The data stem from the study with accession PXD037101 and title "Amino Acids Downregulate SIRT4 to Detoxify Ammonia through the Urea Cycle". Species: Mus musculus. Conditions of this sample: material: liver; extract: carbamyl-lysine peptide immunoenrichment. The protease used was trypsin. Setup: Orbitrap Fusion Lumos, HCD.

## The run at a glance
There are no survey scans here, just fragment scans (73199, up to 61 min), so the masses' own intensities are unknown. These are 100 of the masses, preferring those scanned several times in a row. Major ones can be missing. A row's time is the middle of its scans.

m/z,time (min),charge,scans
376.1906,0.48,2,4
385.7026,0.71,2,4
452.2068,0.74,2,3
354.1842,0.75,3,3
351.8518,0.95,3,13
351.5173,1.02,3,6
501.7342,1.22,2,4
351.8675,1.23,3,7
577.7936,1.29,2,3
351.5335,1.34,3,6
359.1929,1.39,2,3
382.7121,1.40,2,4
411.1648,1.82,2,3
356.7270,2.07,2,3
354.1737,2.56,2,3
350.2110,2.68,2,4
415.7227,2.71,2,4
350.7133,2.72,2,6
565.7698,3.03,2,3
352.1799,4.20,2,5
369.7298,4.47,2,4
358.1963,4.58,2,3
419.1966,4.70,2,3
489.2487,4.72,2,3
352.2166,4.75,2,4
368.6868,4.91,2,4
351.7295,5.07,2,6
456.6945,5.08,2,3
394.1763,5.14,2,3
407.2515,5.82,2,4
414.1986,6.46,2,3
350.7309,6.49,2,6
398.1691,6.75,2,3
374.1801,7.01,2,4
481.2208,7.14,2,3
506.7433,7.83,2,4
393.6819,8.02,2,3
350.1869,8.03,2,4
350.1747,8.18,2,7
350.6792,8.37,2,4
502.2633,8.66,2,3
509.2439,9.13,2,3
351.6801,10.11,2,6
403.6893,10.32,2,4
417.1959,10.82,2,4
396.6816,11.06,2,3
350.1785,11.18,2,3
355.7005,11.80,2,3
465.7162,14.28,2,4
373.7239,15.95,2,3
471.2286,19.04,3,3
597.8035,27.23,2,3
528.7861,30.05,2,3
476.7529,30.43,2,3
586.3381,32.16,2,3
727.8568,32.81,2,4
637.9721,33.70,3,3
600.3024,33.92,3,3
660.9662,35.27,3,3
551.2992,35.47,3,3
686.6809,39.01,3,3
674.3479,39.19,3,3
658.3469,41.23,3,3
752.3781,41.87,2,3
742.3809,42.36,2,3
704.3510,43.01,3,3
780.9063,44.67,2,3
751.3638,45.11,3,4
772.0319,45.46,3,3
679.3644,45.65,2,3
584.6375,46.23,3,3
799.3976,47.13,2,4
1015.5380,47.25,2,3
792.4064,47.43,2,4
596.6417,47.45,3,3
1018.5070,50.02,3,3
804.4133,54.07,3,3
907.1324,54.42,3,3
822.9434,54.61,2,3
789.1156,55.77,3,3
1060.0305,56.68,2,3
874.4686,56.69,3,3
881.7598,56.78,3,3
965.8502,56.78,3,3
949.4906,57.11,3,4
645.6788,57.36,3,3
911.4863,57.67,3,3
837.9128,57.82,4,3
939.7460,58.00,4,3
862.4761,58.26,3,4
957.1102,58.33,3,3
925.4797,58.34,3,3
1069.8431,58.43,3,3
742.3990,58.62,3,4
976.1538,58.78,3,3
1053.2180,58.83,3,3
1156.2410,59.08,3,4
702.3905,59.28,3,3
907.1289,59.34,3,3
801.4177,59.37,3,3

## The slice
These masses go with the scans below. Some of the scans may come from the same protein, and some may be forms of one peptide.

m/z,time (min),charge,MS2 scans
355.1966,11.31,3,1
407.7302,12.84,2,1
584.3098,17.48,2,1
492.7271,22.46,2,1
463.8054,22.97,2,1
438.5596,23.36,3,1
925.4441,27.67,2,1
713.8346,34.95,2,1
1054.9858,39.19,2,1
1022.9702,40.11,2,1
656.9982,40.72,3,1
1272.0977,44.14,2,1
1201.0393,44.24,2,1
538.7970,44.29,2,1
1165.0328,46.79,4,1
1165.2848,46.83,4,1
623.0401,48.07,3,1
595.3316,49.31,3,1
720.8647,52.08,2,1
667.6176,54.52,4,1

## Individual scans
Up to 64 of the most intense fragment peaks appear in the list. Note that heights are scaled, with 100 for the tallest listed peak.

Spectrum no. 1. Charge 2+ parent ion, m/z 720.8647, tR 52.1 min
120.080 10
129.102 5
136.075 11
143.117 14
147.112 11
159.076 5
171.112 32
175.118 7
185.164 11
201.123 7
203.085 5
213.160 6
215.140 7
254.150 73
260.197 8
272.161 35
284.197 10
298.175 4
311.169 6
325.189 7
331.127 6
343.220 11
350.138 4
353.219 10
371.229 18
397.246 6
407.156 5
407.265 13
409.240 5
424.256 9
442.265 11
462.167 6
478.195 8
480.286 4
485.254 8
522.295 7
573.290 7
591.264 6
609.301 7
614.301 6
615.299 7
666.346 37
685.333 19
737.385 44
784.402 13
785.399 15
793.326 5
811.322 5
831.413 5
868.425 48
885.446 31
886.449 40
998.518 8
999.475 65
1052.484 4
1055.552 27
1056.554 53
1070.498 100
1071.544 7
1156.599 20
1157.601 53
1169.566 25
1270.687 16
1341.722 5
Peak annotations: y10 1070.498 | b3-H2O 254.150 | y9 999.475 | y8 868.425 | y7 737.385 | y6 666.346 | b3 272.161 | y11 1169.566 | b4 371.229 | y3 407.265 | y1 147.112 | b5 442.265 | LV-CO internal 185.164 | b4-H2O 353.219 | F immonium 120.080 | b5-H2O 424.256 | y2 260.197 | y4 522.295 | SL internal 201.123 | AGSD internal 331.127 | LV internal 213.160 | b2 159.076 | GSDF internal 407.156 | y1-H2O 129.102 | AM internal 203.085 | y10-H2O 1052.484
First choice: ASLVAMMAGSDFIK 99%
Looks chimeric with: VALTGLTVAEYFR, 2+, precursor 720.40. Ions: b2 171.112 | y1 175.118 | b3 284.197 | y3 485.254 | y5 685.333 | y6 784.402 | y7 885.446 | y9 1055.552 | y10 1156.599

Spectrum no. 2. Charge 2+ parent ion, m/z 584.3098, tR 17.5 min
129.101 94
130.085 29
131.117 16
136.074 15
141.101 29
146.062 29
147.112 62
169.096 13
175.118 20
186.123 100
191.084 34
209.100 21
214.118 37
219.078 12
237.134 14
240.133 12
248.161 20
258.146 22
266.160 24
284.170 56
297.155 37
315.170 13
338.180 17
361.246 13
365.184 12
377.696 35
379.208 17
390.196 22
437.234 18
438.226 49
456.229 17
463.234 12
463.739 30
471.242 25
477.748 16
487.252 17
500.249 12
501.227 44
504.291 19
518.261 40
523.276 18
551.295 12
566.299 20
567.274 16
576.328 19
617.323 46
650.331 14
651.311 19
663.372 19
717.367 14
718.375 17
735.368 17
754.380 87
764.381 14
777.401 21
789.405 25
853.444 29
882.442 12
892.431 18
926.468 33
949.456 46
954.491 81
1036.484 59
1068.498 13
Peak annotations: a2 186.123 | y1-H2O 129.101 | y7 754.380 | y9 954.491 | y1 147.112 | b9-NH3²⁺ 438.226 | y6 617.323 | y5-NH3 501.227 | y5 518.261 | b2 214.118 | b3-H2O 297.155 | y7²⁺ 377.696 | y1-NH3 130.085 | y8 853.444 | y2-H2O 258.146 | y4 390.196 | TVH internal 338.180 | y9²⁺ 477.748 | VH internal 237.134 | b3 315.170 | b5 551.295 | y5-H2O 500.249
First choice: NVTVHVQGGEK 99%

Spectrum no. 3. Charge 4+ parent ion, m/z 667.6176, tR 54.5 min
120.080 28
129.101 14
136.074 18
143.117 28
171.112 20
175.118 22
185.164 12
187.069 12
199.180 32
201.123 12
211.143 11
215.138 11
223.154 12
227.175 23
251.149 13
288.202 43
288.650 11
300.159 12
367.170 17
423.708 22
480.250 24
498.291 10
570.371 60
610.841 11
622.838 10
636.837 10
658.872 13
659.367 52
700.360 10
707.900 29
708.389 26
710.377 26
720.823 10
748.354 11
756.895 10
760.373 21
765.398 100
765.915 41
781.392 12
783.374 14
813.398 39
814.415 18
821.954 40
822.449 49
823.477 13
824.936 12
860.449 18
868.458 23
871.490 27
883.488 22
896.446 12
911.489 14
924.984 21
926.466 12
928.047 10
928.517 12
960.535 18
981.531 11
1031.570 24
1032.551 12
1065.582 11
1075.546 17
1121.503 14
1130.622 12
Peak annotations: y15²⁺ M+1 822.449 | y2 288.202 | y15²⁺ 821.954 | b8 813.398 | a2 199.180 | y13²⁺ 707.900 | y16²⁺ 871.490 | y9 1031.570 | b2 227.175 | y1 175.118 | y8 960.535 | y7 823.477 | y11²⁺ 622.838 | b5 498.291 | y14-NH3²⁺ 756.895
First choice: ILEAAEGEIVIDGLNVAHIGLHDLR 99%

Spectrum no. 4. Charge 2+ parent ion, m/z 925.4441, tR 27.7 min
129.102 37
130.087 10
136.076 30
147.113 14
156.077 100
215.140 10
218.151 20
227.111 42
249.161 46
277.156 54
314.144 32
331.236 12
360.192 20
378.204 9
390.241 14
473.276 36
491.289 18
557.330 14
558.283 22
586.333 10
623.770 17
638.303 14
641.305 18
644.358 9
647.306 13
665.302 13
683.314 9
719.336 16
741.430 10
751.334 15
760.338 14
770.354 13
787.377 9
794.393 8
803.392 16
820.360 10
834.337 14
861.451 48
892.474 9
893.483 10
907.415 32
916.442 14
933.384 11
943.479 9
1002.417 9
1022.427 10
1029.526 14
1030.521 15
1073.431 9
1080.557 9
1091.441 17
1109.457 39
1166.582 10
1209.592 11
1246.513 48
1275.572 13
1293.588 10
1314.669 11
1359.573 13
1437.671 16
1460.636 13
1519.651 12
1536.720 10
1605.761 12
Peak annotations: y1-H2O 129.102 | Y immonium 136.076 | y2 218.151 | y9 M+1 1030.521 | b12-NH3²⁺ 751.334 | y9 1029.526 | y5 557.330 | p-NH3²⁺ 916.442 | y1 147.113 | b5-H2O 665.302 | y3 331.236 | y10 1166.582 | b6 820.360 | y1-NH3 130.087 | y8 M+1 893.483 | y6 644.358 | b5 683.314 | y8 892.474 | y13-NH3²⁺ 794.393
First choice: EDYKFHHTFSPEIAK as its M+1 isotope 90%

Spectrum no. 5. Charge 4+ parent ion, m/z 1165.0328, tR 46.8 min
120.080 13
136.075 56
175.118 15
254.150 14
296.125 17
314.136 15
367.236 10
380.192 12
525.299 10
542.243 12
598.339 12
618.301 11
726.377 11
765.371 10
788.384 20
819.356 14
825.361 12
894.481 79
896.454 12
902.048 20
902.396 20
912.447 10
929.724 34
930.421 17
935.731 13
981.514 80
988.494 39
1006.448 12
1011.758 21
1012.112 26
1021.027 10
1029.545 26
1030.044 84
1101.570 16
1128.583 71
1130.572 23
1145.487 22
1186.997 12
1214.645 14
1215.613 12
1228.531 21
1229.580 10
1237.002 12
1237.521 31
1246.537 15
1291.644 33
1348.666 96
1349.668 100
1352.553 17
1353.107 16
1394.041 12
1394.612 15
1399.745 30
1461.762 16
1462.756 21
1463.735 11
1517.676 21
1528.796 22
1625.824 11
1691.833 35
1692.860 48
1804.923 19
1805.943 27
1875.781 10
Peak annotations: y11 M+1 1349.668 | y11 1348.666 | y8 981.514 | y7 894.481 | y9 1128.583 | Y immonium 136.075 | y10 1291.644 | y12 M+1 1462.756 | TPD-H2O internal 296.125 | y12 1461.762 | y1 175.118 | TPD internal 314.136 | F immonium 120.080 | b3 380.192 | y4 598.339 | PDTVE internal 542.243 | b5 618.301 | b7 912.447 | b6 765.371
First choice: LEHTHFFSHHGEGGHYHYDTTPDTVEYLGYFSPAQFLYR as its M+1 isotope 90%

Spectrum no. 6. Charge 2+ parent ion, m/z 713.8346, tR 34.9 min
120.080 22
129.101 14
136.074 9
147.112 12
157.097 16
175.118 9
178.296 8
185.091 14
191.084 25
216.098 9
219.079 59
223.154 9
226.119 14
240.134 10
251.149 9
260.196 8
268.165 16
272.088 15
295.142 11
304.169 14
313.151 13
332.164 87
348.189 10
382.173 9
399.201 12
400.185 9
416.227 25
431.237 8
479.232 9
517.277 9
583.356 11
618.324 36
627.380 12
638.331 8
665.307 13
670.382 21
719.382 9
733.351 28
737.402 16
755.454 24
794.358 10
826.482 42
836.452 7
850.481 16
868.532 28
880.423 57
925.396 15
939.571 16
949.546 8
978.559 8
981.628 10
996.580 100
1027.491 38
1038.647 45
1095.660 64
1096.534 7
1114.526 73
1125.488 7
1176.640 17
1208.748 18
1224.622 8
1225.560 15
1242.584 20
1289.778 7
Peak annotations: y10 1114.526 | y8 880.423 | y9 1027.491 | y6 618.324 | y7 733.351 | y4 416.227 | F immonium 120.080 | y11 1242.584 | a2 157.097 | y11-NH3 1225.560 | b2 185.091 | b3 313.151 | y4-NH3 399.201 | b3-H2O 295.142 | b4 400.185 | y1 175.118 | b4-H2O 382.173 | y5 517.277
First choice: SPQSFFDTTPSGR 99%
Looks chimeric with: STNEAMEWMNSK, 2+, precursor 714.30. Ions: y3 348.189 | y4 479.232 | y5 665.307 | y6 794.358 | y7 925.396

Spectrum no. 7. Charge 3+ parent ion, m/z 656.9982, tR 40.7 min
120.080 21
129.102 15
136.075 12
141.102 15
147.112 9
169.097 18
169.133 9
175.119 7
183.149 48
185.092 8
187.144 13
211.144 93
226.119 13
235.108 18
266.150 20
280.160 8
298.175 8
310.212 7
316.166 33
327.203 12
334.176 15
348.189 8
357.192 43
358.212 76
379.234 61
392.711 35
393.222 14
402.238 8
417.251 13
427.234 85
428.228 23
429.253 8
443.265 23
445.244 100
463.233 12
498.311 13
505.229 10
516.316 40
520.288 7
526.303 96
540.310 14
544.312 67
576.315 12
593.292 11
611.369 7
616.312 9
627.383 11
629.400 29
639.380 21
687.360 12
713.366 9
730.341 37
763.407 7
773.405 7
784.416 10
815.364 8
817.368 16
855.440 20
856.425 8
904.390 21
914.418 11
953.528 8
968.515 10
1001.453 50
Peak annotations: y9 1001.453 | b6²⁺ 357.192 | y6 730.341 | b7²⁺ 392.711 | b3 316.166 | b8²⁺ 428.228 | F immonium 120.080 | y8 904.390 | b8 855.440 | b2 169.097 | y7 817.368 | y1-H2O 129.102 | a2 141.102 | LHAA internal 393.222 | b5 576.315 | b4 463.233 | y11²⁺ 593.292 | b7 784.416 | y4 505.229 | b6 713.366 | y1 147.112 | b6-H2O²⁺ 348.189 | LPS internal 298.175
First choice: PAFFLHAALPSSPQDQDK 99%

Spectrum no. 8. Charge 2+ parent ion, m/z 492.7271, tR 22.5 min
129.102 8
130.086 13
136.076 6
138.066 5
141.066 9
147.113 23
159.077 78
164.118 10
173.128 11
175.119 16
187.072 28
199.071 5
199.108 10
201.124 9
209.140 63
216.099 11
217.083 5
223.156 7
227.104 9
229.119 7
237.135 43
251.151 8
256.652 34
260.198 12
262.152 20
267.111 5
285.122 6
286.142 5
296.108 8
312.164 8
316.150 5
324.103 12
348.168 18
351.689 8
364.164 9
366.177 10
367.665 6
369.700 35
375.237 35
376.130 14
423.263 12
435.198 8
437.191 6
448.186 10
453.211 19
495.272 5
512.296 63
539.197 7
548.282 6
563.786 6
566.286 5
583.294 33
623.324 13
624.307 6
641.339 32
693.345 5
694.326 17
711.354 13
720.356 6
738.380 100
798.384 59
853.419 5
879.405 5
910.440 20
Peak annotations: a2 159.077 | y6 798.384 | y4 583.294 | b2 187.072 | y1 147.113 | y5-NH3 694.326 | SQC(+57.02) internal 376.130 | y1-NH3 130.086 | y5 711.354 | y2 260.198 | y3 423.263 | y1-H2O 129.102 | SQC(+57.02)Y internal 539.197 | Y immonium 136.076
First choice: DASQC(+57.02)YIK 99%
Looks chimeric with: HVESIGDPEHISR, 3+, precursor 492.58. Ions: y1 175.119 | b2 237.135 | y2 262.152 | b3 366.177 | y3 375.237 | b4 453.211 | y4 512.296 | y5 641.339 | y7 853.419 | y8 910.440

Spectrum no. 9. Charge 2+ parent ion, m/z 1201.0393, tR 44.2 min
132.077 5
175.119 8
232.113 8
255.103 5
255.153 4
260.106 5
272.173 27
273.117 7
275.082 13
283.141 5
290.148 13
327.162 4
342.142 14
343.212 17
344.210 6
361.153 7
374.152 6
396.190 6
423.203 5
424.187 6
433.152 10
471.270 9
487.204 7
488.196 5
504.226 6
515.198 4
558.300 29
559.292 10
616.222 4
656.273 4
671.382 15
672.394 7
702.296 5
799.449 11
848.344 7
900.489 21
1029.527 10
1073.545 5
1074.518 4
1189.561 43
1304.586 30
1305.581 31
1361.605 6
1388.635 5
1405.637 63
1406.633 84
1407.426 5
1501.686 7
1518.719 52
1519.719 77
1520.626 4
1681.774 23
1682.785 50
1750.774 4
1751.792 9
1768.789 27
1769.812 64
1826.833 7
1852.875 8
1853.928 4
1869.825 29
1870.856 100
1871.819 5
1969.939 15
Peak annotations: y12 M+1 1406.633 | y13 M+1 1519.719 | y12 1405.637 | y13 1518.719 | y10 1189.561 | y11 M+1 1305.581 | y11 1304.586 | y5 558.300 | y15 1768.789 | y2 272.173 | y14 1681.774 | y8 900.489 | y3 343.212 | y6 671.382 | NC(+57.02) internal 275.082 | y7 799.449 | y9 1029.527 | b4 433.152 | y15-NH3 1751.792 | y4 471.270 | y1 175.119 | C(+57.02)V-CO internal 232.113 | y16-NH3 1852.875 | b3 273.117 | C(+57.02)VT internal 361.153 | y13-NH3 1501.686 | C(+57.02)V internal 260.106 | y12-NH3 1388.635 | b7-H2O 702.296 | b5-NH3 515.198 | y15-H2O 1750.774
First choice: GTNC(+57.02)VTSYLTDC(+57.02)ETQLSQAPR 99%

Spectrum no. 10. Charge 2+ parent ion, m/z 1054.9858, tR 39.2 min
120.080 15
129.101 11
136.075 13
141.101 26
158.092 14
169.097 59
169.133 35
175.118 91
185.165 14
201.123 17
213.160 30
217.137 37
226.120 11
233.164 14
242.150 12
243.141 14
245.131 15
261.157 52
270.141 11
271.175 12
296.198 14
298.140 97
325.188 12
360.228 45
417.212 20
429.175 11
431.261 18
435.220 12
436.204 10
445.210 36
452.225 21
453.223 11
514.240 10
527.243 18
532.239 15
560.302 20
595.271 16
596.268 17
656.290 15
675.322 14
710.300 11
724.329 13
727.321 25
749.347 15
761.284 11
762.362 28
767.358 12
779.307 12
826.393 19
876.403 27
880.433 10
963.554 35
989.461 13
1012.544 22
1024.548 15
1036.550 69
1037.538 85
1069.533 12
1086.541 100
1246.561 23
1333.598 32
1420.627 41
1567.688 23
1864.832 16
Peak annotations: y10 1086.541 | PAE internal 298.140 | y2 261.157 | y3 360.228 | y13 1420.627 | a2 217.137 | PAEF internal 445.210 | y12 1333.598 | y7 762.362 | y8 876.403 | y14 1567.688 | y11 1246.561 | y5 560.302 | y4 431.261 | PLNSD internal 527.243 | y17 1864.832 | PLNSDE internal 656.290 | F immonium 120.080 | PAEFS internal 532.239 | b2 245.131 | y6 675.322 | PLN internal 325.188 | y1-H2O 129.101
First choice: IMPAEFSSC(+57.02)PLNSDEAVNK 99%

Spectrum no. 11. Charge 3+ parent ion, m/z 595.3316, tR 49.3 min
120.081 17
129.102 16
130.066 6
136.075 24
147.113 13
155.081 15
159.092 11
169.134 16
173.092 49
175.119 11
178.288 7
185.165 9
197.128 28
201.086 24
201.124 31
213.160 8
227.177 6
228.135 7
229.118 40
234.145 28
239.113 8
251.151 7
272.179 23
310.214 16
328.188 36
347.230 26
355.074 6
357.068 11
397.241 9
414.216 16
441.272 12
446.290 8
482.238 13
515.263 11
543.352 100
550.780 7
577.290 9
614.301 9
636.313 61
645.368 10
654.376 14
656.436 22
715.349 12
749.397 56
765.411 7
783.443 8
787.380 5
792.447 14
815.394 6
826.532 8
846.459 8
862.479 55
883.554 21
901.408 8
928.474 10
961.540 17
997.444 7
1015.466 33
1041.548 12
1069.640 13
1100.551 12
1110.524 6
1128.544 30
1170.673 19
Peak annotations: y5 543.352 | a2 173.092 | b9 1015.466 | IS internal 201.124 | b10 1128.544 | PV internal 197.128 | y2 234.145 | y3 347.230 | Y immonium 136.075 | b2 201.086 | y5²⁺ 272.179 | y6 656.436 | y9 883.554 | y11 1170.673 | y1-H2O 129.102 | PV-CO internal 169.134 | LPV internal 310.214 | y14²⁺ 792.447 | y12²⁺ 654.376 | y1 147.113 | y10 1069.640 | b6 715.349 | a10 1100.551 | YLHT internal 515.263 | W immonium 159.092 | y12-H2O²⁺ 645.368 | VI-CO internal 185.165 | PVIS internal 397.241 | b5 614.301 | y4 446.290 | y14-H2O²⁺ 783.443 | VI internal 213.160 | b7 901.408 | HT internal 239.113 | y8 826.532 | b9-H2O 997.444 | GGL internal 228.135 | LH internal 251.151 | b10-H2O 1110.524 | LL internal 227.177
First choice: AEYLHTWGGLLPVISK 99%

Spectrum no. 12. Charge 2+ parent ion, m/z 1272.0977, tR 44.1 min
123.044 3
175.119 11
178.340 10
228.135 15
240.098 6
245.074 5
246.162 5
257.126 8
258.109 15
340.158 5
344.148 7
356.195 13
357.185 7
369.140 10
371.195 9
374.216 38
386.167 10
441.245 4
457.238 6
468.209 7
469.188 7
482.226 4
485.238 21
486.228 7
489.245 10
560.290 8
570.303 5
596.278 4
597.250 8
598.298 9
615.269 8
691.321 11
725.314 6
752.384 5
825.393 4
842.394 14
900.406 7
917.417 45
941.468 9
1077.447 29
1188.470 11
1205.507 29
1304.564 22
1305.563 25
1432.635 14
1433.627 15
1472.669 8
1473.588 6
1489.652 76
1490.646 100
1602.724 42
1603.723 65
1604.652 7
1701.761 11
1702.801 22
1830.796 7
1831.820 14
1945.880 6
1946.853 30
Peak annotations: y13 M+1 1490.646 | y13 1489.652 | y14 M+1 1603.723 | y8 917.417 | y14 1602.724 | y3 374.216 | y10 1205.507 | y9 1077.447 | y11 M+1 1305.563 | y11 1304.564 | b4 485.238 | y12 M+1 1433.627 | b2 228.135 | QE internal 258.109 | b7 842.394 | y12 1432.635 | b3 356.195 | y1 175.119 | y10-NH3 1188.470 | y6 691.321 | y4 489.245 | QQE internal 386.167 | QEI internal 371.195 | b8 941.468 | QQ internal 257.126 | b4-NH3 468.209 | DEV internal 344.148 | y3-NH3 357.185 | y17 1945.880 | QE-H2O internal 240.098
First choice: VQQEIDEVIGQVQC(+57.02)PEMADQAR 99%

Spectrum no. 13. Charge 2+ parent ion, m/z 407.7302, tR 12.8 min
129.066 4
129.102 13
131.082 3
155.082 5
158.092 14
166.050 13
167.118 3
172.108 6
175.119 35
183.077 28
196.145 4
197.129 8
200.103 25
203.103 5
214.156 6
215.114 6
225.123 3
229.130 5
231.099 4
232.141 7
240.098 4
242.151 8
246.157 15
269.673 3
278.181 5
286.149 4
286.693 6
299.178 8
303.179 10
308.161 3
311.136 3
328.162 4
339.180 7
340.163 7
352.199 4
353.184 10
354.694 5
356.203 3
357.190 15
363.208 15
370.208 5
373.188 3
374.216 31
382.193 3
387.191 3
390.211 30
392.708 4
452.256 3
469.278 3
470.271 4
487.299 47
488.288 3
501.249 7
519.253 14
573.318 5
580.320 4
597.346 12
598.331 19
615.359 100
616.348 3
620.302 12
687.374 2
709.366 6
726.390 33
Peak annotations: y5 615.359 | y4 487.299 | y1 175.119 | y6-NH3 726.390 | y3 374.216 | b2-NH3 183.077 | b2 200.103 | y5-NH3 598.331 | y2 246.157 | y3-NH3 357.190 | y1-NH3 158.092 | QI internal 242.151 | a2 172.108 | QI-CO internal 214.156 | y2-NH3 229.130 | QQI internal 370.208 | y4-NH3 470.271 | b3 328.162 | b3-NH3 311.136 | y3-H2O 356.203
First choice: AQQIQAR 95%

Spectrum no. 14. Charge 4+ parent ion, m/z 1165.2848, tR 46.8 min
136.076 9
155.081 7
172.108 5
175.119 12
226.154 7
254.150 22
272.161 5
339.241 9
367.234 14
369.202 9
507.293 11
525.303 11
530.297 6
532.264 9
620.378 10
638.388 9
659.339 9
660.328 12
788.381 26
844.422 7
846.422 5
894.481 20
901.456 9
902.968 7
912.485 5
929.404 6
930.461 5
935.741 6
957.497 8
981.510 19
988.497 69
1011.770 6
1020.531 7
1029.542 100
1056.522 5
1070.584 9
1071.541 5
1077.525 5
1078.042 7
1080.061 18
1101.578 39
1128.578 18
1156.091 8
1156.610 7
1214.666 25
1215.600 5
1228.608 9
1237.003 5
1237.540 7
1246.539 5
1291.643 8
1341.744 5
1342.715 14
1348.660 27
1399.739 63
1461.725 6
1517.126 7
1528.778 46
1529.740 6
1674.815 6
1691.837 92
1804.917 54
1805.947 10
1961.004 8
Peak annotations: y11 1348.660 | y7 894.481 | y8 981.510 | y9 1128.578 | y1 175.119 | Y immonium 136.076 | y10 1291.643
First choice: LEHTHFFSHHGEGGHYHYDTTPDTVEYLGYFSPAQFLYR as its M+2 isotope 60%

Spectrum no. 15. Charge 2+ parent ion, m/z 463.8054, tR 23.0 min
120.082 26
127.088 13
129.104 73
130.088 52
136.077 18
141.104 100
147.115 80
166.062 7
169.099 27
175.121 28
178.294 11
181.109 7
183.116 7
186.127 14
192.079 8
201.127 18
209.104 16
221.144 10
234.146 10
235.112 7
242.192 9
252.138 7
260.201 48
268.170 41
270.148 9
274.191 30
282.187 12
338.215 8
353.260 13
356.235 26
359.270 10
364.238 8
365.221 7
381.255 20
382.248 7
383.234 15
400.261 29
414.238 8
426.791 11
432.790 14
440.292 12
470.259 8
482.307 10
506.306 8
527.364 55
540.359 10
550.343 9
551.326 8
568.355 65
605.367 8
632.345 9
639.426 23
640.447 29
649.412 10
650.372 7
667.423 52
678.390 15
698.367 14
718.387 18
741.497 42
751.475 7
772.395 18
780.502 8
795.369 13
Peak annotations: y1 147.115 | y1-H2O 129.104 | b6 568.355 | y5 527.364 | y1-NH3 130.088 | b7 667.423 | y2 260.201 | APV internal 268.170 | y6 640.447 | b4 400.261 | a7 639.426 | LAPV internal 381.255 | b4-NH3 383.234 | LAP internal 282.187 | y3 359.270 | b7-H2O 649.412 | a6 540.359 | b3-NH3 270.148 | b6-H2O 550.343 | y2-H2O 242.192 | b6-NH3 551.326 | b8 780.502 | b4-H2O 382.248
First choice: KSALAPVIK 80%; or KSALPAVIK 20%

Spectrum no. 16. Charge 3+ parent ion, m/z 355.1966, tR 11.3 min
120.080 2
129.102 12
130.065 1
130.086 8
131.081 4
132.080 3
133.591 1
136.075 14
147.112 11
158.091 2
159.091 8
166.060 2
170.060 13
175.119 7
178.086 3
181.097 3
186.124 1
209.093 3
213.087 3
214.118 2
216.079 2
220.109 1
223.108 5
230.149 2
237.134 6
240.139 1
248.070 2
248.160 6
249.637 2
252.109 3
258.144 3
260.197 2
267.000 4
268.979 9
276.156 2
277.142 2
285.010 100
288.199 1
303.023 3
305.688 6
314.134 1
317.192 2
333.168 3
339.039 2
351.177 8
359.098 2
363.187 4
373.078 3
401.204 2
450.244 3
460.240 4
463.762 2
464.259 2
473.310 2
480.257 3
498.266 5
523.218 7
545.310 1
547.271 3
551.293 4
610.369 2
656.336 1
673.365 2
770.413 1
Peak annotations: y1 175.119 | b2-NH3 277.142 | b2-H2O 276.156 | y7²⁺ 463.762 | y1-NH3 158.091 | y5 673.365 | y5-NH3 656.336 | y2 288.199 | y6 770.413 | y4 545.310
First choice: HRPQEQLR 90%

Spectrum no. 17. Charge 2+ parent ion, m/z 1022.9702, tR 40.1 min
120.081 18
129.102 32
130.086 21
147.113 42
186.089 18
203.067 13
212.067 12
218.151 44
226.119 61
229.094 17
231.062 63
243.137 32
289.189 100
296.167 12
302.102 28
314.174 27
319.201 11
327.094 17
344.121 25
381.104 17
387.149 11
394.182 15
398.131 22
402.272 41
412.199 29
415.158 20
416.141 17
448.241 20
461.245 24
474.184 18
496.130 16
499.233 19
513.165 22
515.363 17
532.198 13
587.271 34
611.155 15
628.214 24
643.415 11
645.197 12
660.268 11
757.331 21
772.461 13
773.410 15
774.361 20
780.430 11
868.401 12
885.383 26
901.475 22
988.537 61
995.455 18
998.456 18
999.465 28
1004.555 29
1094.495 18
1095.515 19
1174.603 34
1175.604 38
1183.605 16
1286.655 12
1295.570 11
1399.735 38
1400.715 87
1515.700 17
Peak annotations: -
First choice: no peptide assigned

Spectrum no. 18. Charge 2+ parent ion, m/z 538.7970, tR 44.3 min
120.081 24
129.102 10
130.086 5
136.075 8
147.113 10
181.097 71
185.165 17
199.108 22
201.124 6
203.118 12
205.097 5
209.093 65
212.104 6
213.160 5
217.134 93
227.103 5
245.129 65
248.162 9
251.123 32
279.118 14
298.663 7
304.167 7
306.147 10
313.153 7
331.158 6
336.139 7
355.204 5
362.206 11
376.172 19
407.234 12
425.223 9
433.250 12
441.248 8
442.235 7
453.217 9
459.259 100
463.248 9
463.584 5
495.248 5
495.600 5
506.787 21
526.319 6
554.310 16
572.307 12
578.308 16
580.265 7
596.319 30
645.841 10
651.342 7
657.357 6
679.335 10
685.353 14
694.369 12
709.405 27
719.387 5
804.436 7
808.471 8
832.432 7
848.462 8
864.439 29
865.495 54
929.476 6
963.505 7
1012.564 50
Peak annotations: y8 864.439 | a2 185.165 | y1-H2O 129.102 | y1 147.113 | y9 963.505 | y1-NH3 130.086 | b2 213.160
First choice: LVGMLMDGLK 90%
Looks chimeric with: EPPFMFGVLHPNTK, 3+, precursor 538.61. Ions: b2 227.103 | y2 248.162 | y3 362.206 | y4 459.259 | y5 596.319 | y7 808.471 | y8 865.495 | y9 1012.564

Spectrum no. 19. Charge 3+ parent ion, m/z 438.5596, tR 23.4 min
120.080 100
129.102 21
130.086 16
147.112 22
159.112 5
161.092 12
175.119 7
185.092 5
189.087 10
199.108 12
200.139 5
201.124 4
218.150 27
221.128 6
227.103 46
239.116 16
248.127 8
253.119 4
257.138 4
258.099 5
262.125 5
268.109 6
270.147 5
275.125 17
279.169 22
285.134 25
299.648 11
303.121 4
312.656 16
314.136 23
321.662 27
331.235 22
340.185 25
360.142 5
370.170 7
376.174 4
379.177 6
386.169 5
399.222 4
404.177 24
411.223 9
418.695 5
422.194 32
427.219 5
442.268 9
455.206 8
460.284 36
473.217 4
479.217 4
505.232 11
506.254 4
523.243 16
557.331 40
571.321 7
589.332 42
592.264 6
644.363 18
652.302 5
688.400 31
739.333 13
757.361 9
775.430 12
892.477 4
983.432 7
Peak annotations: F immonium 120.080 | PE internal 227.103 | y5 557.331 | y4 460.284 | b3 422.194 | y2 218.150 | b2 285.134 | PEI internal 340.185 | SPE internal 314.136 | y1 147.112 | y5²⁺ 279.169 | y3 331.235 | y1-H2O 129.102 | y6 644.363 | HH internal 275.125 | y1-NH3 130.086 | HT internal 239.116 | b4 523.243 | b6-H2O 739.333 | PE-CO internal 199.108 | b4-H2O 505.232 | PEIA internal 411.223 | y4-H2O 442.268 | b8 983.432 | b6-H2O²⁺ 370.170 | b6²⁺ 379.177 | SPEI internal 427.219 | b7-H2O²⁺ 418.695 | b5-H2O 652.302 | y2-H2O 200.139 | b4²⁺ 262.125 | SP internal 185.092 | a2 257.138 | HHT internal 376.174 | y8 892.477 | b4-H2O²⁺ 253.119 | y2-NH3 201.124 | HTFS internal 473.217
First choice: FHHTFSPEIAK 99%

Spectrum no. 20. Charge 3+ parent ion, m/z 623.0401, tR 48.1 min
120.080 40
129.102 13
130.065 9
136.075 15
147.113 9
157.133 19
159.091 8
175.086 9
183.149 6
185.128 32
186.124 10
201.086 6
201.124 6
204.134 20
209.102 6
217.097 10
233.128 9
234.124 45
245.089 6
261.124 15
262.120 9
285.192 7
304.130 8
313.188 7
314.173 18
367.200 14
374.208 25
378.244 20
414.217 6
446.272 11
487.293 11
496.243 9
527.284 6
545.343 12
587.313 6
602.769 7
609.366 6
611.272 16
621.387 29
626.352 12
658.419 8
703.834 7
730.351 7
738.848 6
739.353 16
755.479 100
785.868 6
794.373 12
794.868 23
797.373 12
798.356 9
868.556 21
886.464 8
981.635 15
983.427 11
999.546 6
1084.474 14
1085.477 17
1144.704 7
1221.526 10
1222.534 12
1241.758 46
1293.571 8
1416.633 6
Peak annotations: y6 755.479 | y10 1241.758 | b2 185.128 | y10²⁺ 621.387 | PYL internal 374.208 | y7 868.556 | y6²⁺ 378.244 | a2 157.133 | b3 314.173 | PY internal 261.124 | Y immonium 136.075 | y8 981.635 | y1-H2O 129.102 | y4 545.343 | b7 626.352 | y3 446.272 | PYLL internal 487.293 | y1 147.113 | PY-CO internal 233.128 | b9 886.464 | y5 658.419 | y9 1144.704 | VGGV internal 313.188 | b6 527.284 | AE internal 201.086 | b10 999.546
First choice: IAEVGGVPYLLPLVNK(+57.02)K 65%; or IAEVGGVPYLLPLVNKK(+57.02) 5%

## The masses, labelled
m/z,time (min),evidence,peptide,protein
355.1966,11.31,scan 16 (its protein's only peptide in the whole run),HRPQEQLR,Npr1 (rests on one peptide)
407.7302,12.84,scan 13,AQQIQAR,Dera
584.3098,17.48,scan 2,NVTVHVQGGEK,Abcc3
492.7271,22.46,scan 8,DASQC(+57.02)YIK,Txnrd2
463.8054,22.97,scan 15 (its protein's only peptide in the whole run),KSALAPVIK (uncertain),"Ift81, if the peptide is right (rests on one peptide)"
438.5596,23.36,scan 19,FHHTFSPEIAK,Pdia4
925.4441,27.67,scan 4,EDYKFHHTFSPEIAK as its M+1 isotope,Pdia4
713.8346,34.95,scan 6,SPQSFFDTTPSGR,Abcc3
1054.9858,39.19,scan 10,IMPAEFSSC(+57.02)PLNSDEAVNK,Ester hydrolase C11orf54 homolog (Q91V76)
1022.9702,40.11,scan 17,not assigned,-
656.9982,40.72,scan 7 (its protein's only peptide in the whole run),PAFFLHAALPSSPQDQDK,Tm6sf2 (rests on one peptide)
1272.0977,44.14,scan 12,VQQEIDEVIGQVQC(+57.02)PEMADQAR,Cyp2d22
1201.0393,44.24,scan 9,GTNC(+57.02)VTSYLTDC(+57.02)ETQLSQAPR,Faah
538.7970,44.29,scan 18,LVGMLMDGLK,Enpp1
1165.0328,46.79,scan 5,LEHTHFFSHHGEGGHYHYDTTPDTVEYLGYFSPAQFLYR as its M+1 isotope,Ester hydrolase C11orf54 homolog (Q91V76)
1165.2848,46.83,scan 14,LEHTHFFSHHGEGGHYHYDTTPDTVEYLGYFSPAQFLYR as its M+2 isotope (uncertain),"Ester hydrolase C11orf54 homolog (Q91V76), if the peptide is right"
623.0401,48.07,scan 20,IAEVGGVPYLLPLVNK(+57.02)K (uncertain),"Ester hydrolase C11orf54 homolog (Q91V76), if the peptide is right"
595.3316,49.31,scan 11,AEYLHTWGGLLPVISK,Enpp1
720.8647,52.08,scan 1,ASLVAMMAGSDFIK,Dera
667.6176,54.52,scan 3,ILEAAEGEIVIDGLNVAHIGLHDLR,Abcc3

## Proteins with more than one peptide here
- Scans 1 and 13: 2 peptides of Deoxyribose-phosphate aldolase (Dera, Q91YP3). These scans cover residues 29-35 and 205-218 of its 318 residues.
- Scans 2, 3 and 6: 3 peptides of ATP-binding cassette sub-family C member 3 (Abcc3, B2RX12). These scans cover residues 1051-1063, 1304-1314 and 1335-1359 of its 1523 residues.
- Scans 4 and 19: 2 peptides of Protein disulfide-isomerase A4 (Pdia4, P08003). These scans cover residues 325-339 of its 638 residues.
- Scans 5 and 10: 2 peptides of Ester hydrolase C11orf54 homolog (Q91V76). These scans cover residues 218-236 and 264-302 of its 315 residues. Scans 14 and 20 may belong here too.
- Scans 11 and 18: 2 peptides of Ectonucleotide pyrophosphatase/phosphodiesterase family member 1 (Enpp1, P06802). These scans cover residues 204-219 and 381-390 of its 906 residues.